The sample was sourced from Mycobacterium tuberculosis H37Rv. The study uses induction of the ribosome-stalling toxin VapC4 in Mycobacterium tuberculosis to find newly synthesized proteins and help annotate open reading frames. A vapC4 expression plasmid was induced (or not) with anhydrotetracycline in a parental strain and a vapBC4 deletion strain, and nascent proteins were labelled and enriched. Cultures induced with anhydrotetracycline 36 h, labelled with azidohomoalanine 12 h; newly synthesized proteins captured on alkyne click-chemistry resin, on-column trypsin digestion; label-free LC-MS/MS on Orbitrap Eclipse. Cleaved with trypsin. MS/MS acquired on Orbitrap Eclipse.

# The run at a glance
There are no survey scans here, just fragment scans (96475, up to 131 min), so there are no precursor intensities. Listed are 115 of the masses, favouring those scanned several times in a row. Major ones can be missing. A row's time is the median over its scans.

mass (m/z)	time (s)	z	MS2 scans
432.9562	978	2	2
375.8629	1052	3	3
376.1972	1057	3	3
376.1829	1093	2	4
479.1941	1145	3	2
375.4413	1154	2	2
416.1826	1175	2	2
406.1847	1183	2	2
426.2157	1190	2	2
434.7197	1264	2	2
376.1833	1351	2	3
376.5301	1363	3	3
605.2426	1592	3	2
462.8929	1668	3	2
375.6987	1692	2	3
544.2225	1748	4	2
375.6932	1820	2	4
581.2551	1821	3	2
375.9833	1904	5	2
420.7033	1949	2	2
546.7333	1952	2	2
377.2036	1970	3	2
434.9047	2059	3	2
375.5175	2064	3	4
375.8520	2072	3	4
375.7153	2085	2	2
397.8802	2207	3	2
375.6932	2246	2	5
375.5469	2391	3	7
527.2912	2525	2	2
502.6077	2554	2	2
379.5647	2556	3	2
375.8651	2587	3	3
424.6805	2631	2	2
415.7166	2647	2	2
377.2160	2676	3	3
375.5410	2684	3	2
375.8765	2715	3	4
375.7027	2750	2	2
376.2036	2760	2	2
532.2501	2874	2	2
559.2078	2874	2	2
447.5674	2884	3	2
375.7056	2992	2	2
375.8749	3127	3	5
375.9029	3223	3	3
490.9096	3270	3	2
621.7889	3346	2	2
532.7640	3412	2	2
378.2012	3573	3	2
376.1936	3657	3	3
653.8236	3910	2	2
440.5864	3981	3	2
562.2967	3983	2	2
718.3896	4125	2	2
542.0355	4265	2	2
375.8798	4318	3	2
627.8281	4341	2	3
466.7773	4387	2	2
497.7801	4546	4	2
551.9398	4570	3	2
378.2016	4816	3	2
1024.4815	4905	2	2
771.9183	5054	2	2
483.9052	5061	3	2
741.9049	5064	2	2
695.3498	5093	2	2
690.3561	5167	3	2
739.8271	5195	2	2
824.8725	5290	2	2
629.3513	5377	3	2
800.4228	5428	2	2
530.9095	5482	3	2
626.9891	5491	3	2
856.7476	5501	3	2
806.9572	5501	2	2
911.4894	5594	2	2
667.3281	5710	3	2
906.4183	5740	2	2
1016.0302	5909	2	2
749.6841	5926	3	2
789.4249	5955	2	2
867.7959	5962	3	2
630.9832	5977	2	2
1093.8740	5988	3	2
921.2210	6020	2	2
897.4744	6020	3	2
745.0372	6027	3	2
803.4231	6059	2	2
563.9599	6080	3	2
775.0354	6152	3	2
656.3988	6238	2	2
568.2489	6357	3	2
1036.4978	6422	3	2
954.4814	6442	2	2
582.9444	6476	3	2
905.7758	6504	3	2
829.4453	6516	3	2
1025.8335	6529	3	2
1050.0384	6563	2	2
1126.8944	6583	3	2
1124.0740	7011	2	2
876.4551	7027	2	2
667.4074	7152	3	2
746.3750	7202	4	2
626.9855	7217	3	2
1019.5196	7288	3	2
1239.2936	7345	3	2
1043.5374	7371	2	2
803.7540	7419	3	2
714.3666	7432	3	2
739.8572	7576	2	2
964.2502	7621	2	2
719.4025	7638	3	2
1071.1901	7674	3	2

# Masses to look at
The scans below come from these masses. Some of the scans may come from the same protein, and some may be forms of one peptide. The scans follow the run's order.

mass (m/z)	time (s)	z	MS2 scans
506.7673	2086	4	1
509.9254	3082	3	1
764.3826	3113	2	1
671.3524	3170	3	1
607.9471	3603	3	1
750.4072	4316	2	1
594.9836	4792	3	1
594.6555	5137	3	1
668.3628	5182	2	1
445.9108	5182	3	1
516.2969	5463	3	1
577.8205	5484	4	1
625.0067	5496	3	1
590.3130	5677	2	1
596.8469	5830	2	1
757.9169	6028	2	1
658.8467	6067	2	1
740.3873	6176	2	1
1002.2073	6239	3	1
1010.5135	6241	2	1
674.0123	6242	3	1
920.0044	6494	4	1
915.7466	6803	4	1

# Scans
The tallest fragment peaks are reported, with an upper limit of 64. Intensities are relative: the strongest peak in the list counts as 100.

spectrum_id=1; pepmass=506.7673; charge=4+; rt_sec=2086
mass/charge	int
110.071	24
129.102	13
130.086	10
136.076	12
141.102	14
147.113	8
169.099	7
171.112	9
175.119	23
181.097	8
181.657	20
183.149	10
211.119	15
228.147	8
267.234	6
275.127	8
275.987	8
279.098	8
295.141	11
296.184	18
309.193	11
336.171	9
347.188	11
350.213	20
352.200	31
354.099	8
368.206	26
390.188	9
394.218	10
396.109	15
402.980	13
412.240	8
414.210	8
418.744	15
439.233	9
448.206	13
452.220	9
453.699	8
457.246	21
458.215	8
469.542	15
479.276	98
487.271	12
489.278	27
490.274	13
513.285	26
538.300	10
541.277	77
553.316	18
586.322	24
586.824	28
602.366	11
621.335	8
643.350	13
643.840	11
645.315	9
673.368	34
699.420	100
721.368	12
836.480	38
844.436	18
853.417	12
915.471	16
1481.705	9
Proposed peptide: ARPSEPTNPTHHPISQVR
ID confidence: 0.99
Fragment annotation:
699.42	y6+
541.28	b5+
836.48	y7+
586.82	y10++ isotope
489.28	y4+
513.29	a5+
586.32	y10++
110.07	imm(H)
175.12	y1+
350.21	y6++
211.12	b2-NH3+
418.74	y7++
643.35	y11++
853.42	b8+
487.27	y8++
721.37	b7-H2O+
602.37	y5+
394.22	b4-H2O+
336.17	int PTH
412.24	b4+
228.15	b2+

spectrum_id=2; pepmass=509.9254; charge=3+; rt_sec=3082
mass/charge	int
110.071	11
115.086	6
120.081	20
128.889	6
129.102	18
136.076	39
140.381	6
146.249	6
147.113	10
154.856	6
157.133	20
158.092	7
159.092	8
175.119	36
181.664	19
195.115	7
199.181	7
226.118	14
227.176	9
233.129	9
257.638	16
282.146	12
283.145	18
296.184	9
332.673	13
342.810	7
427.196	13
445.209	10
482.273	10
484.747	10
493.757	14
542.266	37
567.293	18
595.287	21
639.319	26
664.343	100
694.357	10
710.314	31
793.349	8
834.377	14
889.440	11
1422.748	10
Proposed peptide: YPPSPPPQPTQYR
ID confidence: 0.99
Fragment annotation:
664.34	y5+
136.08	imm(Y)
542.27	b5+
175.12	y1+
639.32	b6+
567.29	y4+
226.12	int PQ
493.76	y8++
427.20	b4-H2O+
332.67	y5++
282.15	int PPS
889.44	y7+
484.75	y8-H2O++
445.21	b4+
233.13	a2+
195.12	int PP
158.09	y1-NH3+

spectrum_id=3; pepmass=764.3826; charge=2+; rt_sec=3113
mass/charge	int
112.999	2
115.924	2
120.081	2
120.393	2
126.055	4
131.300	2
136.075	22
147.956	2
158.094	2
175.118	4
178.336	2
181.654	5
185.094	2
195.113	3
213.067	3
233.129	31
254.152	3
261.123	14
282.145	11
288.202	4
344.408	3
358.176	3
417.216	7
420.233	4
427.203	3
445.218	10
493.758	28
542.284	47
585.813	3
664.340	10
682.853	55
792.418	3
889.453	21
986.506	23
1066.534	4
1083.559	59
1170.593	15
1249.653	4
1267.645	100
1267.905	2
The same neutral mass as scan 2, at another charge. Shared peaks include that scan's y1+, y5+, y7+ and y8++.
Proposed peptide: YPPSPPPQPTQYR
ID confidence: 0.99
Fragment annotation:
1267.65	y11+
1083.56	y9+
682.85	y12++
542.28	y9++
233.13	a2+
493.76	y8++
986.51	y8+
136.08	imm(Y)
889.45	y7+
1170.59	y10+
261.12	b2+
282.15	int PPS
664.34	y5+
175.12	y1+
1066.53	y9-NH3+
358.18	b3+
427.20	b4-H2O+
195.11	int PP
185.09	int PS
158.09	y1-NH3+

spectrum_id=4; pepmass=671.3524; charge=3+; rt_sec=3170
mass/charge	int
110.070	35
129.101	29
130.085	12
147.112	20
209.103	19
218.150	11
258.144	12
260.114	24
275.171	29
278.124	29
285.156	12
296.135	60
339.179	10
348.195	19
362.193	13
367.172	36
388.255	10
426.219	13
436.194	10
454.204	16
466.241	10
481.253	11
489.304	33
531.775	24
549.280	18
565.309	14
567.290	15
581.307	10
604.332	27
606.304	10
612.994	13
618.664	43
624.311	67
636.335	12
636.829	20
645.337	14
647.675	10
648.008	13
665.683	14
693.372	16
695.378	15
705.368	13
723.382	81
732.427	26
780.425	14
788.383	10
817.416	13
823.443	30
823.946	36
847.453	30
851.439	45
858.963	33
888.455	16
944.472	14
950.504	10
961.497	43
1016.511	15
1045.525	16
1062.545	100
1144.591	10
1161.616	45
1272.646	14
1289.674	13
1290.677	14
Proposed peptide: ASHASLGVQVTNDKDTLGAK
ID confidence: 0.99
Fragment annotation:
1062.55	y10+
723.38	b8+
624.31	b7+
296.14	b3+
851.44	b9+
1161.62	y11+
618.66	y18+++
961.50	y9+
367.17	b4+
823.95	y16++ isotope
110.07	imm(H)
858.96	y17++
489.30	y5+
847.45	y8+
823.44	y16++
275.17	y3+
129.10	y1-H2O+
278.12	b3-H2O+
604.33	y6+
732.43	y7+
531.78	y10++
636.83	y12-NH3++
147.11	y1+
209.10	int HA
549.28	b6-H2O+
454.20	b5+
1045.53	y10-NH3+
567.29	b6+
1290.68	y12+ isotope
944.47	y9-NH3+
1272.65	y12-NH3+
665.68	precursor-NH3+++
645.34	y12++
1289.67	y12+
648.01	y19+++ isotope
362.19	b8++
705.37	b8-H2O+
426.22	b9++
636.34	y12-H2O++
130.09	y1-NH3+
258.14	y3-NH3+
285.16	int GVQ
218.15	y2+
481.25	y9++
436.19	b5-H2O+
581.31	y11++
339.18	a4+
606.30	b7-H2O+
388.26	y4+
950.50	b10+
1144.59	y11-NH3+
647.68	y19+++

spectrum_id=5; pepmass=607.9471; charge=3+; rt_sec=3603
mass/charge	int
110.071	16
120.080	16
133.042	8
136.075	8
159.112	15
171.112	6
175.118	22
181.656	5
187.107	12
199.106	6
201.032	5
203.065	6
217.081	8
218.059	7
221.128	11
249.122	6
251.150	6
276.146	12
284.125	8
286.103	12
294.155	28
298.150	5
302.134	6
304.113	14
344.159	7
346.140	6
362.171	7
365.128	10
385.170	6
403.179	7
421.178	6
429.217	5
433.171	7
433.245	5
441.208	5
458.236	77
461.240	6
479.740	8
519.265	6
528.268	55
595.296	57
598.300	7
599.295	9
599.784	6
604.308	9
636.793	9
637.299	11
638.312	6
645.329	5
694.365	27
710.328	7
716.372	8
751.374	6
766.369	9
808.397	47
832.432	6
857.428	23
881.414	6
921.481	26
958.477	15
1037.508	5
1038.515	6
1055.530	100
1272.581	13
Proposed peptide: VSDTFGC(+57.02)PTYVHPADR
ID confidence: 0.99
Fragment annotation:
1055.53	y9+
458.24	y4+
595.30	y5+
528.27	y9++
694.37	y6+
857.43	y7+
175.12	y1+
110.07	imm(H)
120.08	imm(F)
958.48	y8+
159.11	a2+
304.11	int SDT
1272.58	y11+
187.11	b2+
286.10	int SDT-H2O
637.30	y11++ isotope
221.13	int TF-CO
365.13	int FGC(+57.02)
636.79	y11++
217.08	int DT
133.04	imm(C(cam))
479.74	y8++
136.08	imm(Y)
284.13	b3-H2O+
710.33	y12++
403.18	b4+
218.06	int GC(+57.02)
598.30	int PTYVH
344.16	y3-NH3+
362.17	int PTY
199.11	int PT
249.12	int TF
1038.52	y9-H2O+ isotope
519.27	y9-H2O++
171.11	int PT-CO
203.07	int SD
385.17	b4-H2O+
461.24	int PTYV
302.13	b3+
1037.51	y9-H2O+
298.15	y5++
429.22	y7++
441.21	y4-NH3+

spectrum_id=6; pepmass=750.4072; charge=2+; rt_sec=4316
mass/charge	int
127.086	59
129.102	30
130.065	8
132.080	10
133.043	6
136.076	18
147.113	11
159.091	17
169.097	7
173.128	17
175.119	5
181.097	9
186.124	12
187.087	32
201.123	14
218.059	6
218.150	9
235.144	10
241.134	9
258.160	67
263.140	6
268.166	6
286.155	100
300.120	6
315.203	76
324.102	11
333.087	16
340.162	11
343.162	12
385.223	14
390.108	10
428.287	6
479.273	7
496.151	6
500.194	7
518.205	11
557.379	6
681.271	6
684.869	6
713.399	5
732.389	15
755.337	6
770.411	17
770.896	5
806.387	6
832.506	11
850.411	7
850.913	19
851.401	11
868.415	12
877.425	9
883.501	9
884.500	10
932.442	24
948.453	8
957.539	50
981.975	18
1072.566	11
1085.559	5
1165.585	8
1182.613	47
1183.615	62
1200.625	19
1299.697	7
Proposed peptide: TVVGADPTSDIAVVR
ID confidence: 0.85
Alternative assignments: another sequence or form [0.15]
Fragment annotation:
1183.62	y12-H2O+ isotope
957.54	y9+
1182.61	y12-H2O+
1200.63	y12+
173.13	a2+
201.12	b2+
343.16	int VGAD
1072.57	y10+
1299.70	y13+
479.27	y9++
557.38	y5+
175.12	y1+

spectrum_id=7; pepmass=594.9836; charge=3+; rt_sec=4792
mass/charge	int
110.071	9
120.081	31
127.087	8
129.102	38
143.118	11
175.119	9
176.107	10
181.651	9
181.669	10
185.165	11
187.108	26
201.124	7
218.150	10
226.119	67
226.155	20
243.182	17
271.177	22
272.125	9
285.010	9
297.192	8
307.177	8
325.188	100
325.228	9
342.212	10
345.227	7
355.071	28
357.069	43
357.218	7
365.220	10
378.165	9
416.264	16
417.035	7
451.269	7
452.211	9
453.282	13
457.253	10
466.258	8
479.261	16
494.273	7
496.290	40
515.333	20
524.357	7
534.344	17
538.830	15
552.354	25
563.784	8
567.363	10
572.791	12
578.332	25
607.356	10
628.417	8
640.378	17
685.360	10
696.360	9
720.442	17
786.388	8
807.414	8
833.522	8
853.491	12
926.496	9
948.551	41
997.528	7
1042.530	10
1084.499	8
Proposed peptide: VDDRPIN(+0.98)SADALVAAVR
ID confidence: 0.75
Alternative assignments: another sequence or form [0.25]
Fragment annotation:
187.11	a2+
515.33	y5+
416.26	y4+
175.12	y1+
696.36	b6+
628.42	y6+
1084.50	b10+
345.23	y3+

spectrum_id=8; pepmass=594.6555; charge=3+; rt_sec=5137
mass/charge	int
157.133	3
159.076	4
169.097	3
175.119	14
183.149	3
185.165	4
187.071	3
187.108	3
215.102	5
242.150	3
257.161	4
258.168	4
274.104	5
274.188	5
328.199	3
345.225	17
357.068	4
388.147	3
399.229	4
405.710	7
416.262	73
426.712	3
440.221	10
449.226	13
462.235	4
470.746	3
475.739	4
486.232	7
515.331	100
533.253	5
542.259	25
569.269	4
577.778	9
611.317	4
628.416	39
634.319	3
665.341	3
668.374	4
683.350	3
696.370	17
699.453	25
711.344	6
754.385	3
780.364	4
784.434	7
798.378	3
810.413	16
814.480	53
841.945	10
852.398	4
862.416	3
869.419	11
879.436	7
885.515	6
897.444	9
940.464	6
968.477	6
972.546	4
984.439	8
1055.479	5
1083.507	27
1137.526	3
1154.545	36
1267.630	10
Proposed peptide: VDDRPINSADALVAAVR
ID confidence: 0.99
Fragment annotation:
515.33	y5+
416.26	y4+
814.48	y8+
628.42	y6+
1154.55	b11+
1083.51	b10+
699.45	y7+
542.26	b10++
696.37	b6+
345.23	y3+
810.41	b7+
175.12	y1+
449.23	b8++
1267.63	b12+
440.22	b8-H2O++
841.95	y16++
897.44	b8+
577.78	b11++
879.44	b8-H2O+
405.71	b7++
486.23	b4+
784.43	y15++
968.48	b9+
885.52	y9+
533.25	b10-H2O++
215.10	b2+
274.10	int SAD
274.19	y2+
257.16	y2-NH3+
569.27	b11-NH3++
159.08	int SA
668.37	a6+
972.55	y10+
475.74	b9-H2O++
258.17	y5++
388.15	int NSAD
1137.53	b11-NH3+
187.11	a2+
328.20	y3-NH3+
242.15	int VAA
634.32	b12++
187.07	int AD

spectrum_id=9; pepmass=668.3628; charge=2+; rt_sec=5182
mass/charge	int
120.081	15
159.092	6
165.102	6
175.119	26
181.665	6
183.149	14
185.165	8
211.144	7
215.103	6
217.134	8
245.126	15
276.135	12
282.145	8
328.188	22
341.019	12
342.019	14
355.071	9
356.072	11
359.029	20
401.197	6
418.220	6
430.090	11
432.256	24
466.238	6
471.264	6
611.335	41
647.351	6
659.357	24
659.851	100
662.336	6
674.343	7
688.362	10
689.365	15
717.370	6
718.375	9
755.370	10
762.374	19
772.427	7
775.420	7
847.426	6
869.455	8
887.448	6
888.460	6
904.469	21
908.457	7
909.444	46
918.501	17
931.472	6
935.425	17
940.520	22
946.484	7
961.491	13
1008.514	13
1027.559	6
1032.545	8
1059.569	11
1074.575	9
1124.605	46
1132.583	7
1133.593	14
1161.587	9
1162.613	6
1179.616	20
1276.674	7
Proposed peptide: RFNPFLEGLSR
ID confidence: 0.99
Fragment annotation:
659.85	precursor-NH3++
175.12	y1+
432.26	y4+
659.36	precursor-H2O++
904.47	b7+
1179.62	y10+
918.50	y8+
245.13	y2-NH3+
120.08	imm(F)
961.49	b8+
1161.59	b10+
1074.58	b9+
1032.55	y9+
775.42	b6+
662.34	b5+
401.20	b3-NH3+
418.22	b3+
887.45	b7-NH3+

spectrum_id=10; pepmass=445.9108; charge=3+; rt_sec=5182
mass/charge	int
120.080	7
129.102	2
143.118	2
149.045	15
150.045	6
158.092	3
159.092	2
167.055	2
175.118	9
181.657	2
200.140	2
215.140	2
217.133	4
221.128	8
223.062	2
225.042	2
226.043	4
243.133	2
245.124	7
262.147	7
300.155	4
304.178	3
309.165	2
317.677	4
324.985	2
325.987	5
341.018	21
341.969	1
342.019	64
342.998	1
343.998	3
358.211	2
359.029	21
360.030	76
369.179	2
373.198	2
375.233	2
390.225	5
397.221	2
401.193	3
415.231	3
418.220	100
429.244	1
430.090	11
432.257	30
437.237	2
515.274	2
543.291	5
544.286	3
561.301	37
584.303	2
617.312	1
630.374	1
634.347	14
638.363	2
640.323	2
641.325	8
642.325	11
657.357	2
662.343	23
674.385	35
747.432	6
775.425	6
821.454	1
The same neutral mass as scan 9, in a different charge state and at about the same time. Shared peaks include that scan's b3+, b5+, b6+, y1+ and y4+.
Proposed peptide: RFNPFLEGLSR
ID confidence: 0.99
Fragment annotation:
418.22	b3+
561.30	y5+
674.39	y6+
432.26	y4+
662.34	b5+
634.35	a5+
175.12	y1+
120.08	imm(F)
245.12	y2-NH3+
747.43	a6+
775.43	b6+
390.23	a3+
543.29	y5-H2O+
300.16	int LEG
158.09	y1-NH3+
401.19	b3-NH3+
304.18	b2+
415.23	y4-NH3+
515.27	b4+
375.23	y3+
243.13	int LE
358.21	y3-NH3+
215.14	int LE-CO
657.36	y6-NH3+
821.45	y7+

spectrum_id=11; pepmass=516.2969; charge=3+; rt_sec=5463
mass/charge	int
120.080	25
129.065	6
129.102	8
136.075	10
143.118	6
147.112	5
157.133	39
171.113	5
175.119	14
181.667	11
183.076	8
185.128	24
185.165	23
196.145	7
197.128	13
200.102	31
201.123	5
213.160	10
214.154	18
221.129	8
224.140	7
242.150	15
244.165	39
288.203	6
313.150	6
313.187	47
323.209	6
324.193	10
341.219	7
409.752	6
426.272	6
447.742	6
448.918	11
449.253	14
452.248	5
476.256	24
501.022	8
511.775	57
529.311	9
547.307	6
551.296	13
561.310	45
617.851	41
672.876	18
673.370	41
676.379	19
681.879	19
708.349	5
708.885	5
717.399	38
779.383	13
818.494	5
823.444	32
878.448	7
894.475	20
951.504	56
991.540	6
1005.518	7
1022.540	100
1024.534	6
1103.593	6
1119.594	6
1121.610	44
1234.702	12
Proposed peptide: IAQLVAGAFFREPK
ID confidence: 0.99
Fragment annotation:
1022.54	y9+
511.78	y9++
951.50	y8+
313.19	b3+
561.31	y10++
1121.61	y10+
673.37	y12-NH3++
617.85	y11++
244.17	y2+
157.13	a2+
717.40	y13++
823.44	y6+
200.10	int AQ
120.08	imm(F)
476.26	y8++
185.13	b2+
185.17	int LV-CO
894.48	y7+
676.38	y5+
681.88	y12++
672.88	y12-H2O++
214.15	int QL-CO
242.15	int QL
1234.70	y11+
213.16	int LV
529.31	y4+
129.10	y1-H2O+
341.22	int QLV
1005.52	y9-NH3+
447.74	y7++
143.12	int VA-CO
1103.59	y10-H2O+
129.07	int AG
426.27	b4+
171.11	int VA
147.11	y1+
708.89	y13-NH3++

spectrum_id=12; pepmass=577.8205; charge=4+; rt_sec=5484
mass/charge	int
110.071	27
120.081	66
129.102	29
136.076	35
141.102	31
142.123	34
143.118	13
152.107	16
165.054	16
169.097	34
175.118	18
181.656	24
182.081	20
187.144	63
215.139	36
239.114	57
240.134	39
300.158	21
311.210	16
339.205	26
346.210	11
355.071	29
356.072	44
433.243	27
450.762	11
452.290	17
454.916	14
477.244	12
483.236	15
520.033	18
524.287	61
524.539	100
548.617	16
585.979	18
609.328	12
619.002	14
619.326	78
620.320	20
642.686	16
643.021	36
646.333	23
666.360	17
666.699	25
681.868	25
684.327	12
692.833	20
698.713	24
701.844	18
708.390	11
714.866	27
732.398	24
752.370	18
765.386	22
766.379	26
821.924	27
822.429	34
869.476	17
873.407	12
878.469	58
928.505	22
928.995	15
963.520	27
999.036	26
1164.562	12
Proposed peptide: LTPAAVLLTHGHIDHIWSAQK
ID confidence: 0.99
Fragment annotation:
524.54	y19++++ isotope
619.33	y5+
187.14	a2+
524.29	y19++++
878.47	y15++
240.13	int PAA
643.02	y17+++ isotope
215.14	b2+
822.43	y14++ isotope
129.10	y1-H2O+
110.07	imm(H)
433.24	y4+
963.52	y17++
714.87	y12++
821.92	y14++
339.21	int PAAV
999.04	y18++
666.70	y18+++ isotope
698.71	y19+++
732.40	y6+
646.33	y11++
765.39	y13++
585.98	y15+++
869.48	y7+
666.36	y18+++
452.29	int PAAVL
642.69	y17+++
619.00	y16+++
346.21	y3+

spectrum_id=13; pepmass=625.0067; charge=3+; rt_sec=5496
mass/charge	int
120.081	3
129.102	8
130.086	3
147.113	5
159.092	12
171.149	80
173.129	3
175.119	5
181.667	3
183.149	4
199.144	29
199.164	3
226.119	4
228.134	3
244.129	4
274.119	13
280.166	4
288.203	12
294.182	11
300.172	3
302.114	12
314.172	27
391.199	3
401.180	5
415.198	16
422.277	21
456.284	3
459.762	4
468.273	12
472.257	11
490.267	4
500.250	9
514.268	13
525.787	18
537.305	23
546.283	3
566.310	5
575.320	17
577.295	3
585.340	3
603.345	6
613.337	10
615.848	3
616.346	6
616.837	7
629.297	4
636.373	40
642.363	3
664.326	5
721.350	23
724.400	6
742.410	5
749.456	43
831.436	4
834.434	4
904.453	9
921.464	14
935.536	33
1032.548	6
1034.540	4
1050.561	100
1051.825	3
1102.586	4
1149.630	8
Proposed peptide: VQGVSGLTPISLGSSSDLR
ID confidence: 0.99
Fragment annotation:
721.35	y7+
921.46	y9+
288.20	y2+
472.26	y4-H2O+
724.40	b8-H2O+
175.12	y1+
664.33	y6+
742.41	b8+
566.31	y11++
1034.54	y10+
490.27	y4+
834.43	y8+
228.13	b2+
577.30	y5+
Apparently also in the isolation window: VVDWLVDKFK (2+, m/z 624.85): y1+ 147.11, b2+ 199.14, y2+ 294.18, b3+ 314.17, y3+ 422.28, b4+ 500.25, y4+ 537.31, b5+ 613.34, y5+ 636.37, y6+ 749.46, y7+ 935.54, y8+ 1050.56, y9+ 1149.63

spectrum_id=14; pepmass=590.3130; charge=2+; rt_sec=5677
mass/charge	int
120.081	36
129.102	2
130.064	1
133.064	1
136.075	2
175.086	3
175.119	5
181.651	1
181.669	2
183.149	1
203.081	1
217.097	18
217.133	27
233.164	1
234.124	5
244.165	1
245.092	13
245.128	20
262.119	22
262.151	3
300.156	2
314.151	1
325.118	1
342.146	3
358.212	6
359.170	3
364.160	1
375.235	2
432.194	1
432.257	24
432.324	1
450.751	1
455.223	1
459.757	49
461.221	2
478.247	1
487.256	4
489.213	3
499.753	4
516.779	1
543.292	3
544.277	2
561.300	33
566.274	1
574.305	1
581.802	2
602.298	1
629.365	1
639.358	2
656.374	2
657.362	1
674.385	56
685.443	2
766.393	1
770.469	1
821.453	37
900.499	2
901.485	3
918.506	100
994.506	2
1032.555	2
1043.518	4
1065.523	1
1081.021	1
Compared with scan 10, this peptide measures about 156.10 Da lighter. Recurring here: that scan's y1+, y3+, y4+, y5+, y6+ and y7+. Moved by the same mass: that scan's b3+ to 262.12 (b2+ here), b4+ to 359.17 (b3+ here).
Proposed peptide: FNPFLEGLSR
ID confidence: 0.99
Fragment annotation:
918.51	y8+
674.39	y6+
459.76	y8++
821.45	y7+
120.08	imm(F)
561.30	y5+
432.26	y4+
262.12	b2+
245.13	y2-NH3+
245.09	b2-NH3+
358.21	y3-NH3+
234.12	a2+
175.12	y1+
487.26	int PFLE
262.15	y2+
543.29	y5-H2O+
342.15	b3-NH3+
901.49	y8-NH3+
489.21	b4-NH3+
359.17	b3+
581.80	precursor-NH3++
900.50	y8-H2O+
544.28	y5-NH3+
1032.56	y9+
375.24	y3+
656.37	y6-H2O+
300.16	int LEG
657.36	y6-NH3+
516.78	y9++
602.30	b5-NH3+
450.75	y8-H2O++

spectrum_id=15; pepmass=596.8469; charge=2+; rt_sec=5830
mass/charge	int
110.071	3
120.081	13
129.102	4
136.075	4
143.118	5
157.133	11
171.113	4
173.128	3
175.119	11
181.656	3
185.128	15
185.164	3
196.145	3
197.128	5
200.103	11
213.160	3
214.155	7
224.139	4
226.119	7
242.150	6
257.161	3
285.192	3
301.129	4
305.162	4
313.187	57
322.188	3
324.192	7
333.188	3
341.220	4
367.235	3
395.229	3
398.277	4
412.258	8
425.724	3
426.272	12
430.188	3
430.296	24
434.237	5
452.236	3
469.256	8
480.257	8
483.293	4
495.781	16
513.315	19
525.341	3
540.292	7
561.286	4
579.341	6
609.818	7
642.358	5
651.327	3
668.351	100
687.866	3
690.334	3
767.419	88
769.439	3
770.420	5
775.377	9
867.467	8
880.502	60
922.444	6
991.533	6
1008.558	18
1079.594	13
Relative to scan 11, the neutral mass is about 354.19 Da lighter. Shared peaks include that scan's b2+, b3+ and b4+. Shifted by that mass: that scan's y4+ to 175.12 (y1+ here), y5+ to 322.19 (y2+ here), y6+ to 469.26 (y3+ here), y7+ to 540.29 (y4+ here), y9+ to 668.35 (y6+ here).
Proposed peptide: IAQLVAGAFFR
ID confidence: 0.99
Fragment annotation:
668.35	y6+
767.42	y7+
880.50	y8+
313.19	b3+
1008.56	y9+
185.13	b2+
1079.59	y10+
120.08	imm(F)
426.27	b4+
200.10	int AQ
175.12	y1+
157.13	a2+
469.26	y3+
412.26	int AQLV
214.16	int QL-CO
540.29	y4+
242.15	int QL
991.53	y9-NH3+
143.12	int VA-CO
398.28	a4+
341.22	int QLV
171.11	int VA
305.16	y2-NH3+
525.34	b5+
213.16	int LV
322.19	y2+
185.16	int LV-CO
285.19	a3+
651.33	y6-NH3+

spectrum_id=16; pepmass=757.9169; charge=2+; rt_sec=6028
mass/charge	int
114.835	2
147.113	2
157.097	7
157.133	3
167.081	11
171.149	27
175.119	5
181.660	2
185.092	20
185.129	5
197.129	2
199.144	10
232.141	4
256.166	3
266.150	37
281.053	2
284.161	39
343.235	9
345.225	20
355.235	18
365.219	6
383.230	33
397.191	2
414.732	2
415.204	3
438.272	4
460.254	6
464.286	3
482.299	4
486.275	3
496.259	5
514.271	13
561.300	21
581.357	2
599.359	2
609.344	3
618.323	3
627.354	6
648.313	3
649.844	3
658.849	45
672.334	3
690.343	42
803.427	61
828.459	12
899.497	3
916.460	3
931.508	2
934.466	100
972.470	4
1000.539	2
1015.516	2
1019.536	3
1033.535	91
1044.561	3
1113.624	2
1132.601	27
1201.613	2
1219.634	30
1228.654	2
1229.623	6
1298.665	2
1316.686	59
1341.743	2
Proposed peptide: VVPSVVMLETDLGR
ID confidence: 0.99
Fragment annotation:
934.47	y8+
1033.54	y9+
803.43	y7+
1316.69	y12+
658.85	y12++
690.34	y6+
284.16	int VPS
266.15	int VPS-H2O
383.23	b4+
1219.63	y11+
1132.60	y10+
171.15	a2+
561.30	y5+
345.23	y3+
185.09	int PS
355.24	a4+
514.27	int PSVVM
167.08	int PS-H2O
199.14	b2+
157.10	int PS-CO
460.25	y4+
627.35	int PSVVML
365.22	b4-H2O+
175.12	y1+
482.30	b5+
232.14	y2+
649.84	y12-H2O++
916.46	y8-H2O+
672.33	y6-H2O+
464.29	b5-H2O+
197.13	int VP
1015.52	y9-H2O+
Apparently also in the isolation window: IAVGPDAAHVLDITAPISENIR (3+, m/z 758.08): b2+ 185.13, b5+ 438.27, y5+ 618.32, y7+ 828.46, y8+ 899.50, y9+ 1000.54, y10+ 1113.62, y11+ 1228.65, y12+ 1341.74

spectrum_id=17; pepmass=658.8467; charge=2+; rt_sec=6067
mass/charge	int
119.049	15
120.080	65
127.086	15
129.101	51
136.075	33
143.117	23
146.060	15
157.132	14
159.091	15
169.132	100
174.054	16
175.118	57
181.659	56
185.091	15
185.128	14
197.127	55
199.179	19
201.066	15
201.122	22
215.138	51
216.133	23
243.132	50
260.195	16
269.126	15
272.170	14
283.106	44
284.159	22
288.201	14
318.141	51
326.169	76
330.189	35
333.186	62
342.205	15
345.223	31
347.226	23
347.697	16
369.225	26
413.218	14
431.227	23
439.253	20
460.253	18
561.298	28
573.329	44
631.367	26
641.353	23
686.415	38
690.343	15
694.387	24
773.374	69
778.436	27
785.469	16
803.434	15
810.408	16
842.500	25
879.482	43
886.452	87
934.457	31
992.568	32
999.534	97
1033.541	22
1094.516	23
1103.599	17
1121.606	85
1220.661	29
Compared with scan 16, the neutral mass is about 198.14 Da lighter. Recurring here: that scan's y1+, y3+, y4+, y5+, y6+, y7+, y8+ and y9+. Shifted by that mass: scan 16's b4+ to 185.09 (b2+ here), b5+ to 284.16 (b3+ here).
Proposed peptide: PSVVMLETDLGR
ID confidence: 0.90
Fragment annotation:
175.12	y1+
934.46	y8+
345.22	y3+
561.30	y5+
1033.54	y9+
284.16	b3+
460.25	y4+
690.34	y6+
803.43	y7+
185.09	b2+

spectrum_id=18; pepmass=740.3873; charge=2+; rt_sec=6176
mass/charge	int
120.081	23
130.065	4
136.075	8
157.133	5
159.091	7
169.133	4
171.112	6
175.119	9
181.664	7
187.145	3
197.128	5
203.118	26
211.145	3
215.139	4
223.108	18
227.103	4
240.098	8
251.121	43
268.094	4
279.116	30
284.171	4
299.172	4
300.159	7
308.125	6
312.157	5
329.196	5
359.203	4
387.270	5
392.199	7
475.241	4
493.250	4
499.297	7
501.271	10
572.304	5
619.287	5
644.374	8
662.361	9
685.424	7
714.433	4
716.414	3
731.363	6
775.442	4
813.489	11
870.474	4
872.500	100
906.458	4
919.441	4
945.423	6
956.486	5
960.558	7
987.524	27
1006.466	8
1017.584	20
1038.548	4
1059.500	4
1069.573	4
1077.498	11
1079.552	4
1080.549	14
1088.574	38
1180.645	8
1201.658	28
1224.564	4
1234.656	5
Proposed peptide: FMLTDPIYGLGPR
ID confidence: 0.99
Fragment annotation:
872.50	y8+
251.12	a2+
1088.57	y10+
279.12	b2+
1201.66	y11+
987.52	y9+
120.08	imm(F)
662.36	y6+
175.12	y1+
136.08	imm(Y)
499.30	y5+
392.20	b3+
171.11	int GL
197.13	int LT-H2O
329.20	y3+
475.24	b4-H2O+
215.14	int LT
775.44	y7+
493.25	b4+
187.15	int LT-CO
211.15	int PI

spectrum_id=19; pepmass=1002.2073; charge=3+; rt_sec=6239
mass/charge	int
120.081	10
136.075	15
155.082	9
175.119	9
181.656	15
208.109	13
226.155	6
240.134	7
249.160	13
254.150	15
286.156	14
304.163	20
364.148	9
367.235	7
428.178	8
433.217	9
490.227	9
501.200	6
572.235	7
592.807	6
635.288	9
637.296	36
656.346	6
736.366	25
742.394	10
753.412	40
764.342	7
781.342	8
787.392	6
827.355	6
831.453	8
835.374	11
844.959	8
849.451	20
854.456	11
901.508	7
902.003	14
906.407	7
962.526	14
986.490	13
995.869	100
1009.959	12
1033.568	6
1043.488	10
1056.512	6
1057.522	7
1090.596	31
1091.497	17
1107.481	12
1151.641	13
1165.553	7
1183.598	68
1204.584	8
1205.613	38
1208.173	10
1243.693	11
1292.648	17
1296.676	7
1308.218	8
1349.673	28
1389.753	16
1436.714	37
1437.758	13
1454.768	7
Proposed peptide: QPYEALGGTRPGLIPGVIPTMTPPPGMVR picked at isotope +2
ID confidence: 0.90
Fragment annotation:
995.87	precursor-NH3+++
1183.60	y11+
753.41	y7+
254.15	int PGV
136.08	imm(Y)
902.00	b18-NH3++
208.11	b2-H2O+
1437.76	y28++
854.46	y8+
175.12	y1+
364.15	int YEA
844.96	b17-H2O++
572.24	b5-NH3+
1057.52	b10-NH3+ isotope
1296.68	y12+
901.51	b18-H2O++
367.24	int IPGV
656.35	y6+
501.20	b4-NH3+
1056.51	b10-NH3+

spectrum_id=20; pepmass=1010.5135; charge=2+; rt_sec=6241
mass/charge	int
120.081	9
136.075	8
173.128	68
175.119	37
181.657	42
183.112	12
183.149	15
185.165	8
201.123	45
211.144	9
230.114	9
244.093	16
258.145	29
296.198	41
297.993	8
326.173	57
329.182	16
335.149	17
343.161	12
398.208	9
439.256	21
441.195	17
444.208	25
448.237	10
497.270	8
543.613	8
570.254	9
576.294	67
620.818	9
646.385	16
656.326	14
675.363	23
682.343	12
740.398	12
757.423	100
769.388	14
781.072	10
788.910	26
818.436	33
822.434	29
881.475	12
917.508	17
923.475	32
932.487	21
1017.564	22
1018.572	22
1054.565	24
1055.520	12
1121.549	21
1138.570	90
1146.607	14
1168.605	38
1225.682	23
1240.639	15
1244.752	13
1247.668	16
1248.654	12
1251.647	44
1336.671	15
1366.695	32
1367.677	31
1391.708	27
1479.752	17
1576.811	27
Proposed peptide: TVGADPLDIQSTFVGAIC(+57.02)R
ID confidence: 0.99
Fragment annotation:
1138.57	y10+
173.13	a2+
576.29	y5+
326.17	int DPL
201.12	b2+
1251.65	y11+
175.12	y1+
1366.70	y12+
923.48	y8+
822.43	y7+
258.15	b3+
1576.81	y14+
788.91	y14++
444.21	b5+
675.36	y6+
439.26	int PLDI
1121.55	y10-NH3+
441.20	int DPLD
1479.75	y13+
335.15	y2+
244.09	int GAD
329.18	b4+
183.15	int PL-CO
740.40	y13++
343.16	int VGAD
183.11	b2-H2O+
448.24	y3+
211.14	int PL
120.08	imm(F)
Apparently also in the isolation window: GATVLAHNYQLPAIQDVADHVGDSLALSR (3+, m/z 1011.19): b3+ 230.11, y6+ 646.39, y8+ 818.44, y9+ 917.51, y10+ 1054.57, b10+ 1055.52, b11+ 1168.61

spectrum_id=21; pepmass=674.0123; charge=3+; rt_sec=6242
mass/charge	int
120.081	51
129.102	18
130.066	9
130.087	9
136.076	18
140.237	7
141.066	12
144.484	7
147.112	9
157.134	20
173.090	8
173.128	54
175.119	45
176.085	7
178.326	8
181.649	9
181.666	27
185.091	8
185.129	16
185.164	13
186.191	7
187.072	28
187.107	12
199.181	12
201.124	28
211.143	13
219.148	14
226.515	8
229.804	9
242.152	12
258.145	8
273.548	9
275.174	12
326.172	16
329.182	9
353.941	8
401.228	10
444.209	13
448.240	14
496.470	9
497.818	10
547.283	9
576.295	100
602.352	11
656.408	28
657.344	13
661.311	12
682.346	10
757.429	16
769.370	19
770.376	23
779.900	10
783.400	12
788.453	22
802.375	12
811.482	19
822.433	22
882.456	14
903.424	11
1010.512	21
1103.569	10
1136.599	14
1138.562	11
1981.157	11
Same neutral mass as scan 20, in a different charge state and at about the same time. The peaks in common include scan 20's b3+, b4+, b5+, y1+, y3+, y5+, y7+ and y10+.
Proposed peptide: TVGADPLDIQSTFVGAIC(+57.02)R
ID confidence: 0.99
Fragment annotation:
576.30	y5+
173.13	a2+
120.08	imm(F)
175.12	y1+
187.07	int AD
201.12	b2+
822.43	y7+
1010.51	b10+
157.13	int AI-CO
769.37	b8+
326.17	int DPL
185.13	int AI
882.46	b9+
448.24	y3+
444.21	b5+
211.14	int PL
242.15	int IQ
1138.56	y10+
779.90	y14-H2O++
329.18	b4+
258.15	b3+

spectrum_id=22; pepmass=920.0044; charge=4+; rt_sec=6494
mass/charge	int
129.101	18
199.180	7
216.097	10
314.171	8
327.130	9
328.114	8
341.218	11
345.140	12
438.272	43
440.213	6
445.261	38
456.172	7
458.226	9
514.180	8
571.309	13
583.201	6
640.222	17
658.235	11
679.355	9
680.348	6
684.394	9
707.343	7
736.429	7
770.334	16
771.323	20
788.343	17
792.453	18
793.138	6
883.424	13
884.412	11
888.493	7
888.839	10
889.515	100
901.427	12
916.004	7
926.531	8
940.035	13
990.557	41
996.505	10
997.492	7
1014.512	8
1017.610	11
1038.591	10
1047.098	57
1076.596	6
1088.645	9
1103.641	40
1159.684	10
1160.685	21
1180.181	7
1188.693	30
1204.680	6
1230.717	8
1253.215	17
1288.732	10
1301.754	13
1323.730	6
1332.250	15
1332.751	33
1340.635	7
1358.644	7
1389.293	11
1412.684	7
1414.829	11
Proposed peptide: QSEEGSGIILSAEGLILTNNHVIAAAAKPPLGSPPPK
ID confidence: 0.99
Fragment annotation:
889.52	y9+
1047.10	y21++
438.27	y4+
990.56	y20++
1103.64	y22++
445.26	y9++
1332.75	y27++ isotope
1188.69	y24++
771.32	b8-NH3+
129.10	y1-H2O+
788.34	b8+
1253.22	y25++
770.33	b8-H2O+
1332.25	y27++
940.04	y19++
883.42	b9-H2O+
1301.75	y14+
901.43	b9+
345.14	b3+
341.22	y3+
1017.61	y10+
658.24	b7-NH3+
1159.68	y12+
1038.59	y21-NH3++
996.51	b10-H2O+
216.10	b2+
1288.73	y26++
1088.65	y11+
327.13	b3-H2O+
1230.72	y13+
328.11	b3-NH3+
1014.51	b10+
514.18	b5-NH3+
456.17	b4-H2O+
1340.64	b14-H2O+
888.49	y27+++
1180.18	y24-NH3++
997.49	b10-NH3+
1358.64	b14+
1323.73	y27-NH3++

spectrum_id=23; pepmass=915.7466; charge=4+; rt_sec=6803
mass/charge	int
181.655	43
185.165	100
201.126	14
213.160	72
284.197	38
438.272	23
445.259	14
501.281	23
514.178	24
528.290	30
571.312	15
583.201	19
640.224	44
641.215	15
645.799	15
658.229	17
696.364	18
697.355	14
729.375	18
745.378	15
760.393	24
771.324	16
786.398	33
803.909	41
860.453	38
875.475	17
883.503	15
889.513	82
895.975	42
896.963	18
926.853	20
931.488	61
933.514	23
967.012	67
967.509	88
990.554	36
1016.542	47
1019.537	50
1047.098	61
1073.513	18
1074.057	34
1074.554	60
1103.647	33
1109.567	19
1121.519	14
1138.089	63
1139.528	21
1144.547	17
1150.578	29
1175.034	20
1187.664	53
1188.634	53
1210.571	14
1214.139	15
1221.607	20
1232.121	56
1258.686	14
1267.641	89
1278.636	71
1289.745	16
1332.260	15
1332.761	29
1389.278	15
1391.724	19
Relative to scan 22, the neutral mass is about 17.03 Da lighter. The peaks in common include scan 22's y4+, y9+, y9++, y20++, y21++, y22++ and y27++. Shifted by that mass: that scan's b8+ to 771.32.
Proposed peptide: (-17.03)-QSEEGSGIILSAEGLILTNNHVIAAAAKPPLGSPPPK
ID confidence: 0.90
Fragment annotation:
889.51	y9+
1047.10	y21++
640.22	b7-H2O+
990.55	y20++
1103.65	y22++
1332.76	y27++ isotope
514.18	b5+
438.27	y4+
583.20	b6-H2O+
658.23	b7+
771.32	b8+
641.22	b7-NH3+
1332.26	y27++
445.26	y9++
Apparently also in the isolation window: VIASTGADVAAALSGAIGAMSGPLHGGAPAR (3+, m/z 916.15): b2+ 213.16, b3+ 284.20, y6+ 528.29, y11+ 1019.54, y12+ 1150.58, y14+ 1278.64, y15+ 1391.72

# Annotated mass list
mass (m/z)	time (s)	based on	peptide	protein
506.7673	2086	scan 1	ARPSEPTNPTHHPISQVR	DUF6542 domain-containing protein (O86351)
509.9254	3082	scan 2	YPPSPPPQPTQYR	pepD
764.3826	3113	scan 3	YPPSPPPQPTQYR	pepD
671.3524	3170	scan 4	ASHASLGVQVTNDKDTLGAK	pepD
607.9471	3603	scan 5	VSDTFGC(+57.02)PTYVHPADR	Rv2581c
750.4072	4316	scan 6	TVVGADPTSDIAVVR	pepD
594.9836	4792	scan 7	VDDRPIN(+0.98)SADALVAAVR (uncertain)	pepD, if the peptide is right
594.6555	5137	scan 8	VDDRPINSADALVAAVR	pepD
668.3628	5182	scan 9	RFNPFLEGLSR	Rv2581c
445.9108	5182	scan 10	RFNPFLEGLSR	Rv2581c
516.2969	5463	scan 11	IAQLVAGAFFREPK	Rv2581c
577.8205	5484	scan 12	LTPAAVLLTHGHIDHIWSAQK	Rv2581c
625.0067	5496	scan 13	VQGVSGLTPISLGSSSDLR	pepD
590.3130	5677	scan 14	FNPFLEGLSR	Rv2581c
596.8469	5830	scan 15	IAQLVAGAFFR	Rv2581c
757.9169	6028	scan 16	VVPSVVMLETDLGR	pepD
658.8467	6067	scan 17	PSVVMLETDLGR	pepD
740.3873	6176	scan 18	FMLTDPIYGLGPR	Rv2581c
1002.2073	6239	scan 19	QPYEALGGTRPGLIPGVIPTMTPPPGMVR picked at isotope +2	pepD
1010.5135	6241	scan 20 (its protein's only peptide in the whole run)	TVGADPLDIQSTFVGAIC(+57.02)R	lprC (rests on one peptide)
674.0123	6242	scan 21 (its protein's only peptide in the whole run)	TVGADPLDIQSTFVGAIC(+57.02)R	lprC (rests on one peptide)
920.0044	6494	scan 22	QSEEGSGIILSAEGLILTNNHVIAAAAKPPLGSPPPK	pepD
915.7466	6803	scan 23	(-17.03)-QSEEGSGIILSAEGLILTNNHVIAAAAKPPLGSPPPK	pepD

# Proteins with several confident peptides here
- Scans 2, 3, 4, 6, 8, 13, 16, 17, 19, 22 and 23: 9 peptides of Serine protease PepD (pepD, O53896). These scans cover residues 53-94, 163-213, 227-260, 374-393 and 417-433 of its 464 residues. Scan 7 may belong here too.
- Scans 5, 9, 10, 11, 12, 14, 15 and 18: 7 peptides of Uncharacterized protein Rv2581c (Rv2581c, P9WMW3). These scans cover residues 48-111 and 214-224 of its 224 residues.